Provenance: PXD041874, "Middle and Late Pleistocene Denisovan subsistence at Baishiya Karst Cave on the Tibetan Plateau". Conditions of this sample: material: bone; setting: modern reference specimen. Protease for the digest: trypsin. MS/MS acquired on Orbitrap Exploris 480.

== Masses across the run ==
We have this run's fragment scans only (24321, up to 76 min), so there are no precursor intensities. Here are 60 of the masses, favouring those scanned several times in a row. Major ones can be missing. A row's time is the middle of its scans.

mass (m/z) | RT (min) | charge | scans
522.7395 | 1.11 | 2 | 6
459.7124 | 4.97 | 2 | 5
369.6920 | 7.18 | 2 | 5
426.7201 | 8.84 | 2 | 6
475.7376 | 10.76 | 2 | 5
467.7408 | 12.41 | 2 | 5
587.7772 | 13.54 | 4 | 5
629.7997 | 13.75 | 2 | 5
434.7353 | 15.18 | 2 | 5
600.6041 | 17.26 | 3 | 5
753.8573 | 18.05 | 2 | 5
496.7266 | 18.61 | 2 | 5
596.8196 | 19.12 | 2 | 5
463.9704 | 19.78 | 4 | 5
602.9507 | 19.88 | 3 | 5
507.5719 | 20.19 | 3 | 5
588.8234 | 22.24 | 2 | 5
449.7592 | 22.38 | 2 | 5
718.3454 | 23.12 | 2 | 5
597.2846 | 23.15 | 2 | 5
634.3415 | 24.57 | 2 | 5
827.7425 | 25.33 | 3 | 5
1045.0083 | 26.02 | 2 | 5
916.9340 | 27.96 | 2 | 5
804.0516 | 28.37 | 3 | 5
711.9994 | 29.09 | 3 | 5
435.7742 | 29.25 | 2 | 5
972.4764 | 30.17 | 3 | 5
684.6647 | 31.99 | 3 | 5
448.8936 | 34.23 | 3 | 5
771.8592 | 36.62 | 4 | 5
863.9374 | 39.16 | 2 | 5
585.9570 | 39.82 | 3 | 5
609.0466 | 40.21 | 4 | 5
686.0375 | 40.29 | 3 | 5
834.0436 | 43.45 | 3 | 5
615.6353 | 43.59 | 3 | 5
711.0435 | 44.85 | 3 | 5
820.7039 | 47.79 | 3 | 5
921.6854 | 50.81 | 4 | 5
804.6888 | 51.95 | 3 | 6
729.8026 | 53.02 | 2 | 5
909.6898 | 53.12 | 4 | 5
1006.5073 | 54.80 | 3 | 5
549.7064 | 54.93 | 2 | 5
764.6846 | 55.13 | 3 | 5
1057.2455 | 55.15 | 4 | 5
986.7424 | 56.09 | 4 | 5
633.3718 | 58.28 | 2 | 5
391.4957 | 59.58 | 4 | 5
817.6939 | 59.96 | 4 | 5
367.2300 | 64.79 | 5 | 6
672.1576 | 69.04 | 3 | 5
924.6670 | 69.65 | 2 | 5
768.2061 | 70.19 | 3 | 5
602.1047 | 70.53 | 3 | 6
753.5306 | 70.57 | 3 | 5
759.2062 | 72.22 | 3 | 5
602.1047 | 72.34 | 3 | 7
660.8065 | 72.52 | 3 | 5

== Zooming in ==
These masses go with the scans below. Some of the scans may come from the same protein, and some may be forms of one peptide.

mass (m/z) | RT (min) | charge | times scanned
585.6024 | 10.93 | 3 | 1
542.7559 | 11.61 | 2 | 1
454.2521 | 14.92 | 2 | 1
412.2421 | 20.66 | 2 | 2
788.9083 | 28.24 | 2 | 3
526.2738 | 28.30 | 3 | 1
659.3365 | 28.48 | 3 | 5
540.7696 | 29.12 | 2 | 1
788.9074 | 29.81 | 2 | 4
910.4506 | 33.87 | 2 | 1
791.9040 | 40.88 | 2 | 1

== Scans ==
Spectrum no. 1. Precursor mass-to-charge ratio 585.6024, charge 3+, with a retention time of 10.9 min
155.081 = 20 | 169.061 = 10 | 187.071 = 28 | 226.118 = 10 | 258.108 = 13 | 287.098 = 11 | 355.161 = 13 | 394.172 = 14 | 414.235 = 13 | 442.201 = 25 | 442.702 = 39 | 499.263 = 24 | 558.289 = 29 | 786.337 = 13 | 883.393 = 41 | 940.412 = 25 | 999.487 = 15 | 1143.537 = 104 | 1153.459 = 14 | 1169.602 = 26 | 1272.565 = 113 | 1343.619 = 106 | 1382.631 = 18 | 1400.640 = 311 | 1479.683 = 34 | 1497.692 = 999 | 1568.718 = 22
Proposed peptide: EGAPGAEGSP(ox)GRDGSP(ox)GPK
Probability correct: 65%
From: Collagen type I alpha 1 chain (COL1A1, A0A8C6G482, Moschus moschiferus), if the peptide is right
Marked peaks: int PG 155.081; b2-H2O+ 169.061; b2+ 187.071; int GAP 226.118; b3+ 258.108; b4+ 355.161; b5-H2O+ 394.172; y4+ 414.235; int P(ox)GRD 442.201; y6+ 558.289; y10+ 999.487; y12+ 1143.537; y14+ 1343.619; y15-H2O+ 1382.631; y15+ 1400.640; y16-H2O+ 1479.683; y16+ 1497.692; y17+ 1568.718

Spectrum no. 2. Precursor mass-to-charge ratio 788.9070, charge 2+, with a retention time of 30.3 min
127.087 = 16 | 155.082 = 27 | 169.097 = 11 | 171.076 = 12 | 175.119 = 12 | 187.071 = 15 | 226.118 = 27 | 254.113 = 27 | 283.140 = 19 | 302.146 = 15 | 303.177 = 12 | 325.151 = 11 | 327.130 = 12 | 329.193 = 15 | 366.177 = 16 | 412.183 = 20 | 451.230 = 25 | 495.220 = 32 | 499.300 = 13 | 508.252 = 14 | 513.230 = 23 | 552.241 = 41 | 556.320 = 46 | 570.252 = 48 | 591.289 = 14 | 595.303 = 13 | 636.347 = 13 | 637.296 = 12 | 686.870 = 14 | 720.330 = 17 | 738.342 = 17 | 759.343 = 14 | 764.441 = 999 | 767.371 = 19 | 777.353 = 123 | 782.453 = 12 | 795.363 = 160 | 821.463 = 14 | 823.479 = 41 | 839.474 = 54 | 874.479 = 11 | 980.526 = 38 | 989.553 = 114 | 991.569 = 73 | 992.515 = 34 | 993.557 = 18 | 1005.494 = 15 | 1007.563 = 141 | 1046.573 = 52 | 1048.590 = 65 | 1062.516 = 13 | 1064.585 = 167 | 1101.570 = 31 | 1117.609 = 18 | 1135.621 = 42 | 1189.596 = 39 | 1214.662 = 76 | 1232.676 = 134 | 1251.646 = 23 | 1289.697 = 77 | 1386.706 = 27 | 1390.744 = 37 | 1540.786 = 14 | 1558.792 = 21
Proposed peptide: GETGPAGPAGP(ox)IGPVGAR
Probability correct: 70%
From: Collagen type I alpha 1 chain (COL1A1, A0A8C6G482, Moschus moschiferus), if the peptide is right
Marked peaks: y1+ 175.119; b2+ 187.071; int GPA 226.118; int GPAG 283.140; y3+ 303.177; b4-H2O+ 327.130; int PAGPAG 451.230; b6-H2O+ 495.220; y5+ 499.300; b6+ 513.230; b7-H2O+ 552.241; y6+ 556.320; b7+ 570.252; y16-H2O++ 686.870; b9-H2O+ 720.330; b9+ 738.342; a10+ 767.371; b10-H2O+ 777.353; y8+ 782.453; b10+ 795.363; y9+ 839.474; y11+ 1007.563; y12+ 1064.585; y13+ 1135.621; y14+ 1232.676; y15+ 1289.697; y16+ 1390.744

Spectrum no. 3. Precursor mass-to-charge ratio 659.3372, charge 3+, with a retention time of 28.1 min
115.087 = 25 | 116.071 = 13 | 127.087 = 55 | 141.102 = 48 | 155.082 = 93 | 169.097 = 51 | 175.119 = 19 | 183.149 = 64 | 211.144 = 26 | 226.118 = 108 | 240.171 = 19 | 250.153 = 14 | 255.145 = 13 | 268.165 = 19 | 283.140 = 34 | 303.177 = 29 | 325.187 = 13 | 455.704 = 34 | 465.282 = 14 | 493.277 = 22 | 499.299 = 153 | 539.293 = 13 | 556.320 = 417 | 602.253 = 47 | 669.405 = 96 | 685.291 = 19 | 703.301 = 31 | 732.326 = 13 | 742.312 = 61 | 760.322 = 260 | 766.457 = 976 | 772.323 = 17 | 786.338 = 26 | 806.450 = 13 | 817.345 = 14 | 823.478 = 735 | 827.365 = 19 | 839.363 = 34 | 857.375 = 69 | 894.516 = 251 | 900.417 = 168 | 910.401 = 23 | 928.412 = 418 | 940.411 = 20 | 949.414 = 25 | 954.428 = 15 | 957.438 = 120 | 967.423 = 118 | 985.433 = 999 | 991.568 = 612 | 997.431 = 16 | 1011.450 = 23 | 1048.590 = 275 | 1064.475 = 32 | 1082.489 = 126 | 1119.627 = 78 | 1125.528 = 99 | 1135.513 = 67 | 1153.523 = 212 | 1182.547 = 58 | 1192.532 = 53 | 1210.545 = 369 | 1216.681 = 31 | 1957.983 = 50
Proposed peptide: SGDRGETGPAGPAGPIGPVGAR
Probability correct: 99%
From: Collagen type I alpha 1 chain (COL1A1, A0A8C6G482, Moschus moschiferus)
Marked peaks: int GP-CO 127.087; int PA-CO 141.102; int GP 155.082; int PA 169.097; y1+ 175.119; int PI-CO 183.149; int PI 211.144; int GPA 226.118; y5++ 250.153; int GPI 268.165; int GPAG 283.140; y3+ 303.177; int GPIG 325.187; b10-H2O++ 455.704; int PAGPIG 493.277; y5+ 499.299; y6-NH3+ 539.293; y6+ 556.320; b6+ 602.253; y7+ 669.405; b7-H2O+ 685.291; b7+ 703.301; a8+ 732.326; b8-H2O+ 742.312; b8+ 760.322; y8+ 766.457; y9-NH3+ 806.450; y9+ 823.478; b9-H2O+ 839.363; b9+ 857.375; y10+ 894.516; a10+ 900.417; b10-H2O+ 910.401; b10+ 928.412; a11+ 957.438; b11-H2O+ 967.423; b11+ 985.433; y11+ 991.568; y12+ 1048.590; b12-H2O+ 1064.475; b12+ 1082.489; y13+ 1119.627; a13+ 1125.528; b13-H2O+ 1135.513; b13+ 1153.523; a14+ 1182.547; b14-H2O+ 1192.532; b14+ 1210.545; y14+ 1216.681

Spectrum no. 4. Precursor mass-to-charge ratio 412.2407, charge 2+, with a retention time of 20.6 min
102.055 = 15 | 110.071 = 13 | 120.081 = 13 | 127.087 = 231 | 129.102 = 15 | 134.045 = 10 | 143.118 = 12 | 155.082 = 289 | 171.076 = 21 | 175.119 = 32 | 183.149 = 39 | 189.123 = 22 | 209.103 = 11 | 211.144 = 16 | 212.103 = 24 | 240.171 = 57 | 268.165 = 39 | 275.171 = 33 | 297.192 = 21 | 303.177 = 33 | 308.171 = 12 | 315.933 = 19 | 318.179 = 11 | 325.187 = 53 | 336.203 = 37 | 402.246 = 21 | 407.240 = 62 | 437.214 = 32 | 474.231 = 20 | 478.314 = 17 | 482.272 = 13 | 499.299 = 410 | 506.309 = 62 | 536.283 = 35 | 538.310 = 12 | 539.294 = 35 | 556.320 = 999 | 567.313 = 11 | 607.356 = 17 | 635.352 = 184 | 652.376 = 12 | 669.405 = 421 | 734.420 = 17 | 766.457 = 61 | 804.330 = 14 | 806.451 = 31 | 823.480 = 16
Relative to scan 3, the neutral mass is about 1152.52 Da lighter. Shared peaks include scan 3's y1+, y3+, y5+, y6+, y7+ and y8+.
Proposed peptide: GPIGPVGAR
Probability correct: 90%
From: Collagen type I alpha 1 chain (COL1A1, A0A8C6G482, Moschus moschiferus)
Marked peaks: a2+ 127.087; b2+ 155.082; y1+ 175.119; int PI-CO 183.149; int PI 211.144; a3+ 240.171; b3+ 268.165; a4+ 297.192; y3+ 303.177; b4+ 325.187; y4+ 402.246; y5-NH3+ 482.272; y5+ 499.299; y6-NH3+ 539.294; y6+ 556.320; y7-NH3+ 652.376; y7+ 669.405; y8+ 766.457; p+ 823.480

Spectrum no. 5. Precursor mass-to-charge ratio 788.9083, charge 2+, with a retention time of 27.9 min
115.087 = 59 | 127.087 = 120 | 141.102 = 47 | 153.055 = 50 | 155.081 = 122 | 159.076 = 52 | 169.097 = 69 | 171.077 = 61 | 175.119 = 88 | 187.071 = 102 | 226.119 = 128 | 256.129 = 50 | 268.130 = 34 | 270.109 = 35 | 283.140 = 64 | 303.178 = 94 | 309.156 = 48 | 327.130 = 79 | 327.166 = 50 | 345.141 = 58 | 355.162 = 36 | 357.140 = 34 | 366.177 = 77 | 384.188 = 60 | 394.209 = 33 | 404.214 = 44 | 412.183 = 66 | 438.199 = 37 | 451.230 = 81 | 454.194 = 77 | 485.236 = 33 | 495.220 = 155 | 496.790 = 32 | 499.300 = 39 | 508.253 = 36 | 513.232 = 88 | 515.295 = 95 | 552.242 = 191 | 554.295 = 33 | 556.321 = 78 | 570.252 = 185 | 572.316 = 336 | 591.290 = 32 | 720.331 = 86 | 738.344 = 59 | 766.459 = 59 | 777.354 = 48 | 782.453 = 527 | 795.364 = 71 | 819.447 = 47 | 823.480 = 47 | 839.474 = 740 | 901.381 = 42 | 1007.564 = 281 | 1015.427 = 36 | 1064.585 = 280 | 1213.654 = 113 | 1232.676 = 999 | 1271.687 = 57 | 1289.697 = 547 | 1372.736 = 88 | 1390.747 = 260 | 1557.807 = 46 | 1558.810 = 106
Proposed peptide: GETGPAGPAGPIGP(ox)VGAR
Probability correct: 65%
Close rivals: GETGPAGPAGP(ox)IGPVGAR (prob. 5%)
From: Collagen type I alpha 1 chain (COL1A1, A0A8C6G482, Moschus moschiferus), if the peptide is right
Marked peaks, taking the likeliest candidate: int GP-CO 127.087; int PA-CO 141.102; int GP 155.081; a2+ 159.076; int PA 169.097; int GP(ox) 171.077; y1+ 175.119; b2+ 187.071; int GPA 226.119; int TGP 256.129; b3-H2O+ 270.109; int GPAG 283.140; y3+ 303.178; b4-H2O+ 327.130; int TGPA 327.166; b4+ 345.141; int PAGPA 394.209; int PAGPAG 451.230; a6+ 485.236; b6-H2O+ 495.220; b6+ 513.232; y5+ 515.295; b7-H2O+ 552.242; b7+ 570.252; y6+ 572.316; b9-H2O+ 720.331; b9+ 738.344; b10-H2O+ 777.354; y8+ 782.453; b10+ 795.364; y9+ 839.474; y11+ 1007.564; y12+ 1064.585; y14+ 1232.676; y15+ 1289.697; y16-H2O+ 1372.736; y16+ 1390.747

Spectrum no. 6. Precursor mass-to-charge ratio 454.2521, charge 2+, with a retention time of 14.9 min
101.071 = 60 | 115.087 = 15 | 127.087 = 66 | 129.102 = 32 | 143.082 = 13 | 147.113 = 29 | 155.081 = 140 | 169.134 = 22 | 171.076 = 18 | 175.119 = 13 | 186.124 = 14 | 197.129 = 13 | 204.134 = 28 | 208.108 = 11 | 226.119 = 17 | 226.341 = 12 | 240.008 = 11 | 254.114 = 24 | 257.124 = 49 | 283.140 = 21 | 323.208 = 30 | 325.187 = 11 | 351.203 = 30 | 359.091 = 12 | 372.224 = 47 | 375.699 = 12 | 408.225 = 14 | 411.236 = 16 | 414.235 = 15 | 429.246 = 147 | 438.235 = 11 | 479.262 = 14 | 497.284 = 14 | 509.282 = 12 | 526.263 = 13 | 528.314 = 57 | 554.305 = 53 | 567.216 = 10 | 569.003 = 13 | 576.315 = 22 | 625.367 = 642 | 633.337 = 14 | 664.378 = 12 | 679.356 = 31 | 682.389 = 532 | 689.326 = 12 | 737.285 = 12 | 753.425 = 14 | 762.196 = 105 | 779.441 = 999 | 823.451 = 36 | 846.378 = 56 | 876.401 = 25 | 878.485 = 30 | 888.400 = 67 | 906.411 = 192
Proposed peptide: GAPGPVGPAGK
Probability correct: 99%
From: Collagen type I alpha 1 chain (COL1A1, A0A8C6G482, Moschus moschiferus)
Marked peaks: a2+ 101.071; int PG-CO 127.087; y1-H2O+ 129.102; y1+ 147.113; int PG 155.081; int PV-CO 169.134; y2-H2O+ 186.124; int PV 197.129; y2+ 204.134; b3-H2O+ 208.108; b3+ 226.119; b4+ 283.140; int VGPA 325.187; int PGPV 351.203; y4+ 372.224; int PGPVG 408.225; y5+ 429.246; b6+ 479.262; y6+ 528.314; y7+ 625.367; b8+ 633.337; y8+ 682.389; y9+ 779.441

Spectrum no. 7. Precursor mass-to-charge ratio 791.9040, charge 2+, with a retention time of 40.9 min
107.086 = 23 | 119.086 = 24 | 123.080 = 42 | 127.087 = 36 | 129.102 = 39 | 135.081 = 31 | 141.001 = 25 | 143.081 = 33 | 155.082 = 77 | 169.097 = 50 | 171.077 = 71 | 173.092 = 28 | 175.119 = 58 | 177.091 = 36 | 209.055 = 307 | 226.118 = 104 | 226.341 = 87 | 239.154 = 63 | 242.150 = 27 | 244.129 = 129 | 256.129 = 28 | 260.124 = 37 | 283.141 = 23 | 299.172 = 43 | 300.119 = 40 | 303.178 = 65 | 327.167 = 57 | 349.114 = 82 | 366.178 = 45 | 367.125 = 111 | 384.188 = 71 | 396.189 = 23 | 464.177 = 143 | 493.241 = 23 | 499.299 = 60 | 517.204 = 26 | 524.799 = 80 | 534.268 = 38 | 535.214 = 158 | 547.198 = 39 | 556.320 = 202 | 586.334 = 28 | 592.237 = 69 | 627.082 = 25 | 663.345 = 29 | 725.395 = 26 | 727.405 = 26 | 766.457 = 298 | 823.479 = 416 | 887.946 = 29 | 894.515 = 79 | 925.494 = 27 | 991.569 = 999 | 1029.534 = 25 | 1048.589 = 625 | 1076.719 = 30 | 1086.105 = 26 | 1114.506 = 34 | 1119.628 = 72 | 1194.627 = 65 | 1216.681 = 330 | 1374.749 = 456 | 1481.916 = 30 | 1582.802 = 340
Against scan 3, the neutral mass is about 393.20 Da lighter. The peaks in common include that scan's y6+, y8+, y9+, y10+, y11+, y12+, y13+ and y14+. Shifted by that mass: scan 3's b6+ to 209.055 (b2+ here), b8+ to 367.125 (b4+ here), b9+ to 464.177 (b5+ here), b10+ to 535.214 (b6+ here), b11+ to 592.237 (b7+ here).
Proposed peptide: GETGPAGPAGPIGPVGAR plus a sodium ion in place of a proton (+21.982 Da), site not determined
Probability correct: 90%
From: Collagen type I alpha 1 chain (COL1A1, A0A8C6G482, Moschus moschiferus)
Marked peaks: int GP-CO 127.087; int GP 155.082; int PA 169.097; y1+ 175.119; b2+ 209.055; int GPA 226.118; int TGP 256.129; int GPAG 283.141; y3+ 303.178; int TGPA 327.167; b4-H2O+ 349.114; b4+ 367.125; b5+ 464.177; y5+ 499.299; b6-H2O+ 517.204; y12++ 524.799; b6+ 535.214; y6+ 556.320; b7+ 592.237; y8+ 766.457; y9+ 823.479; y10+ 894.515; y11+ 991.569; y12+ 1048.589; y13+ 1119.628; y14+ 1216.681; y16+ 1374.749; p+ 1582.802

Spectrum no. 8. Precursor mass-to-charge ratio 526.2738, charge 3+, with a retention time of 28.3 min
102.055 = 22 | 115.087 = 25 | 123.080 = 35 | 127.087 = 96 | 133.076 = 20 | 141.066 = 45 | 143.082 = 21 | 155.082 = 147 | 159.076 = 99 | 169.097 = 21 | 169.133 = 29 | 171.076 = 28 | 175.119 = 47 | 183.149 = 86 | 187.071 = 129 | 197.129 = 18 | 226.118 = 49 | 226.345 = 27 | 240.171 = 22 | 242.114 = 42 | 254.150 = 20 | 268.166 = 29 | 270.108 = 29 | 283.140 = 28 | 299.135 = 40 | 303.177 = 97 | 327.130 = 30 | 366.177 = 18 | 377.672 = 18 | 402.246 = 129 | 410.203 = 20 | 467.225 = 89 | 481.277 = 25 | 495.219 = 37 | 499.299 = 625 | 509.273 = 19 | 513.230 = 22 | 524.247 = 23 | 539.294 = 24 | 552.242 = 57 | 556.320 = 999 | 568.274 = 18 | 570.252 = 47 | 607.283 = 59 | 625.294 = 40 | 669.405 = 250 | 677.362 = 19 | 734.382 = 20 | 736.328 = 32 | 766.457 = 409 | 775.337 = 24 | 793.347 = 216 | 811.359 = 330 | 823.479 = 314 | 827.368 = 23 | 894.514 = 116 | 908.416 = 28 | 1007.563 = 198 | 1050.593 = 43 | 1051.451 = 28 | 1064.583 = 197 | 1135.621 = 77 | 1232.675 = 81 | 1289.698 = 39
Relative to scan 7, the neutral mass is about 5.99 Da lighter. The peaks in common include that scan's y1+, y3+, y5+, y6+, y8+, y9+ and y10+.
Proposed peptide: GETGPAGP(ox)AGPIGPVGAR
Probability correct: 90%
From: Collagen type I alpha 1 chain (COL1A1, A0A8C6G482, Moschus moschiferus)
Marked peaks: E immonium 102.055; int GP-CO 127.087; int GP(ox)-CO 143.082; int GP 155.082; a2+ 159.076; int PA 169.097; int PV-CO 169.133; int GP(ox) 171.076; y1+ 175.119; b2+ 187.071; int PV 197.129; int GPA 226.118; int AGP(ox) 242.114; int GPV 254.150; int GPI 268.166; b3-H2O+ 270.108; int GPAG 283.140; int GP(ox)AG 299.135; y3+ 303.177; b4-H2O+ 327.130; y4+ 402.246; int PAGP(ox)A 410.203; int PAGP(ox)AG 467.225; b6-H2O+ 495.219; y5+ 499.299; int P(ox)AGPIG 509.273; b6+ 513.230; y6-NH3+ 539.294; b7-H2O+ 552.242; y6+ 556.320; b7+ 570.252; y7+ 669.405; b9-H2O+ 736.328; y8+ 766.457; b10-H2O+ 793.347; b10+ 811.359; y9+ 823.479; y10+ 894.514; b11+ 908.416; y11+ 1007.563; y12+ 1064.583; y13+ 1135.621; y14+ 1232.675; y15+ 1289.698

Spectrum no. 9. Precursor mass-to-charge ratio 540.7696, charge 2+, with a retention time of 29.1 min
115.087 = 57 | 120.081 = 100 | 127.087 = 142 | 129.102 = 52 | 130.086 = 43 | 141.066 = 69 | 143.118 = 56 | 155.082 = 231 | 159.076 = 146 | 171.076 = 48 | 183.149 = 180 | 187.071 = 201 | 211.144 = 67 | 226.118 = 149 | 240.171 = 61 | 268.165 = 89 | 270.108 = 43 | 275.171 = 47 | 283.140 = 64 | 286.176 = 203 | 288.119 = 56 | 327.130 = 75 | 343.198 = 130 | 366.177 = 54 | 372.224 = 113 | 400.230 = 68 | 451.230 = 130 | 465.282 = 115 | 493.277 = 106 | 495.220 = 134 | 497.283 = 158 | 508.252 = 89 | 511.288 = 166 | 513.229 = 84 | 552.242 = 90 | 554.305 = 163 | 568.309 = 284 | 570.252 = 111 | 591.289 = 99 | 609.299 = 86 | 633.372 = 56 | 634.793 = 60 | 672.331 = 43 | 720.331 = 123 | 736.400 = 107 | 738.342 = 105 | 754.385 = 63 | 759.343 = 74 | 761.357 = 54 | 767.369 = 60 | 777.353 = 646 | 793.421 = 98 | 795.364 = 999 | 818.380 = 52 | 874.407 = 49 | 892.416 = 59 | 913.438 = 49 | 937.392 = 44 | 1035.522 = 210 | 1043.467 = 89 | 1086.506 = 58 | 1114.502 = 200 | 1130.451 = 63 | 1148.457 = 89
Relative to scan 8, this peptide measures about 496.27 Da lighter. Shared peaks include that scan's b2+, b6+ and b7+. Shifted by that mass: that scan's y11+ to 511.288 (y6+ here), y12+ to 568.309 (y7+ here), y14+ to 736.400 (y9+ here), y15+ to 793.421 (y10+ here).
Proposed peptide: GETGPAGPAGPIG
Probability correct: 99%
From: Collagen type I alpha 1 chain (COL1A1, A0A8C6G482, Moschus moschiferus)
Marked peaks: int GP-CO 127.087; int GP 155.082; a2+ 159.076; int PI-CO 183.149; b2+ 187.071; int PI 211.144; int GPA 226.118; y3-H2O+ 268.165; b3-H2O+ 270.108; int GPAG 283.140; y3+ 286.176; b3+ 288.119; b4-H2O+ 327.130; y4+ 343.198; int PAGPAG 451.230; b6-H2O+ 495.220; y6+ 511.288; b6+ 513.229; b7-H2O+ 552.242; y7+ 568.309; b7+ 570.252; b9-H2O+ 720.331; y9+ 736.400; b9+ 738.342; a10+ 767.369; b10-H2O+ 777.353; y10+ 793.421; b10+ 795.364; b11-H2O+ 874.407; b11+ 892.416

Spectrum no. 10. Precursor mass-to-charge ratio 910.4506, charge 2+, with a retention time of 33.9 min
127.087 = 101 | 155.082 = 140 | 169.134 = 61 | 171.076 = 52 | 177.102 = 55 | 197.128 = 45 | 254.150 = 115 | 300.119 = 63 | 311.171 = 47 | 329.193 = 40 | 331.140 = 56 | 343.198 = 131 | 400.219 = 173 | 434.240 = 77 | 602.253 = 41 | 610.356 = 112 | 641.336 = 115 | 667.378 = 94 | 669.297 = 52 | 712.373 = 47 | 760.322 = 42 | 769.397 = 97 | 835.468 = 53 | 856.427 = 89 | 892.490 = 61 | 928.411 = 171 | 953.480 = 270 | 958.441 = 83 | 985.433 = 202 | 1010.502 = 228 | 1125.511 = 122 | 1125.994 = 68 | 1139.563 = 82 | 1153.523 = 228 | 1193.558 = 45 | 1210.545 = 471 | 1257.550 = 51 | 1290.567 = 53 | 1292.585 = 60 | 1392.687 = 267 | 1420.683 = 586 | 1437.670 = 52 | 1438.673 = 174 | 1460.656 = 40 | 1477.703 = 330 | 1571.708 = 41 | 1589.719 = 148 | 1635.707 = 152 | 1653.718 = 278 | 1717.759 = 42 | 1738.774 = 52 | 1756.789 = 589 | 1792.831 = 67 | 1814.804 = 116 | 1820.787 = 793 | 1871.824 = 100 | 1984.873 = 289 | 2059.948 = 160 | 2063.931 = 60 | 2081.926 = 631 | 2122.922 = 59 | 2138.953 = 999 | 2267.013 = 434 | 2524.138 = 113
Compared with scan 3, this peptide measures about 156.10 Da lighter. The peaks in common include scan 3's b6+, b8+, b10+, b11+, b13+ and b14+. Moved by the same mass: that scan's y5+ to 343.198 (y4+ here), y6+ to 400.219 (y5+ here), y8+ to 610.356 (y7+ here), y9+ to 667.378 (y8+ here), y11+ to 835.468 (y10+ here).
Proposed peptide: SGDRGETGPAGPAGPIGPVGA
Probability correct: 90%
From: Collagen type I alpha 1 chain (COL1A1, A0A8C6G482, Moschus moschiferus)
Marked peaks: int GPV 254.150; int GPVG 311.171; y4+ 343.198; y5+ 400.219; b6+ 602.253; y7+ 610.356; y8+ 667.378; b8+ 760.322; y10+ 835.468; y11+ 892.490; b10+ 928.411; b11+ 985.433; b13+ 1153.523; b14+ 1210.545; b15-NH3+ 1290.567; a16+ 1392.687; b16+ 1420.683; b17+ 1477.703

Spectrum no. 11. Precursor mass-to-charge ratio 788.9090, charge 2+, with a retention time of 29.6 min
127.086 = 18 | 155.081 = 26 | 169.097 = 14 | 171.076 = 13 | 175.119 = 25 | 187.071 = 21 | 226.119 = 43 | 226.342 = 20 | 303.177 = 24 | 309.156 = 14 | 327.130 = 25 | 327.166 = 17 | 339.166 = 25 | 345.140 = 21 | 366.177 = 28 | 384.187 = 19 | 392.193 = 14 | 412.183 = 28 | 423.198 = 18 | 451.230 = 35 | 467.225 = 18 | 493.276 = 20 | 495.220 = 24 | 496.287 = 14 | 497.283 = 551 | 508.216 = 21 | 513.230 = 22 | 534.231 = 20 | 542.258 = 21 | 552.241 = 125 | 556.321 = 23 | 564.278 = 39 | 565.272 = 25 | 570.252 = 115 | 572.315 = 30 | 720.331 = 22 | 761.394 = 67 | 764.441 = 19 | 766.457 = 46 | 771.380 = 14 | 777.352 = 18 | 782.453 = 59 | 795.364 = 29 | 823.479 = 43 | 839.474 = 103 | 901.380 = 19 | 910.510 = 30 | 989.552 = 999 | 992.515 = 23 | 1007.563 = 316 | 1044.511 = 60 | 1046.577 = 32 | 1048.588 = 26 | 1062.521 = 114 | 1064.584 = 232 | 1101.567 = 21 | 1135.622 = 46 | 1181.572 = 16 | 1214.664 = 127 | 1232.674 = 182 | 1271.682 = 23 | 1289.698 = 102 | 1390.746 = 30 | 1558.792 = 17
Same neutral mass as scan 8, at another charge. A modification may sit on another residue here, which would move the fragments between the two sites. The peaks in common include scan 8's b7+, y1+, y3+, y11+, y12+, y13+, y14+ and y15+.
Proposed peptide: GETGPAGPAGPIGP(ox)VGAR
Probability correct: 70%
From: Collagen type I alpha 1 chain (COL1A1, A0A8C6G482, Moschus moschiferus), if the peptide is right
Marked peaks: int GP-CO 127.086; int GP 155.081; int PA 169.097; int GP(ox) 171.076; y1+ 175.119; b2+ 187.071; int GPA 226.119; y3+ 303.177; b4-H2O+ 327.130; int TGPA 327.166; b4+ 345.140; int PAGPAG 451.230; int PAGPIG 493.276; b6-H2O+ 495.220; b6+ 513.230; a7+ 542.258; b7-H2O+ 552.241; b7+ 570.252; y6+ 572.315; b9-H2O+ 720.331; b10-H2O+ 777.352; y8+ 782.453; b10+ 795.364; y9+ 839.474; y10+ 910.510; y11+ 1007.563; b13-H2O+ 1044.511; b13+ 1062.521; y12+ 1064.584; y13+ 1135.622; y14+ 1232.674; y15+ 1289.698; y16+ 1390.746

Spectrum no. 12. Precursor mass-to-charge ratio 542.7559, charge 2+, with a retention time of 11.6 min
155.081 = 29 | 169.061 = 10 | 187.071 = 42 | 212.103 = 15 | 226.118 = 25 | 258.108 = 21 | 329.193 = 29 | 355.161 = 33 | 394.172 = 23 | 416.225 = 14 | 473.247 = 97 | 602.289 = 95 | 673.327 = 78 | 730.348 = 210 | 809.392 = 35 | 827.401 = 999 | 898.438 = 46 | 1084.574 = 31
Proposed peptide: EGAPGAEGSPGR
Probability correct: 99%
From: Collagen type I alpha 1 chain (COL1A1, A0A8C6G482, Moschus moschiferus)
Marked peaks: int PG 155.081; b2-H2O+ 169.061; b2+ 187.071; int GAP 226.118; b3+ 258.108; y3+ 329.193; b4+ 355.161; b5-H2O+ 394.172; y4+ 416.225; y5+ 473.247; y6+ 602.289; y7+ 673.327; y8+ 730.348; y9-H2O+ 809.392; y9+ 827.401; y10+ 898.438

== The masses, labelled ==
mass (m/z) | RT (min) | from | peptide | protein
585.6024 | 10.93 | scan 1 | EGAPGAEGSP(ox)GRDGSP(ox)GPK (uncertain) | COL1A1, if the peptide is right
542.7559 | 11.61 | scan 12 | EGAPGAEGSPGR | COL1A1
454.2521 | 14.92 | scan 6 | GAPGPVGPAGK | COL1A1
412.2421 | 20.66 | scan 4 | GPIGPVGAR | COL1A1
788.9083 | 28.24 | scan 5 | GETGPAGPAGPIGP(ox)VGAR (uncertain) | COL1A1, if the peptide is right
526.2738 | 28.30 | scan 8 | GETGPAGP(ox)AGPIGPVGAR | COL1A1
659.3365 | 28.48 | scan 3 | SGDRGETGPAGPAGPIGPVGAR | COL1A1
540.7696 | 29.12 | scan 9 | GETGPAGPAGPIG | COL1A1
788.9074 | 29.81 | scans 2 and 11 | GETGPAGPAGP(ox)IGPVGAR (uncertain) | COL1A1, if the peptide is right
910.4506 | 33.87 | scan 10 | SGDRGETGPAGPAGPIGPVGA | COL1A1
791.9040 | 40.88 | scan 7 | GETGPAGPAGPIGPVGAR + a sodium ion in place of a proton (+21.982 Da) (site open) | COL1A1

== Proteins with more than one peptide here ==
- Scans 3, 4, 6, 7, 8, 9, 10 and 12: 7 peptides of Collagen type I alpha 1 chain (COL1A1, A0A8C6G482, Moschus moschiferus). These scans cover residues 1014-1025 and 1051-1083 of its 1463 residues. Scans 1, 2, 5 and 11 may belong here too.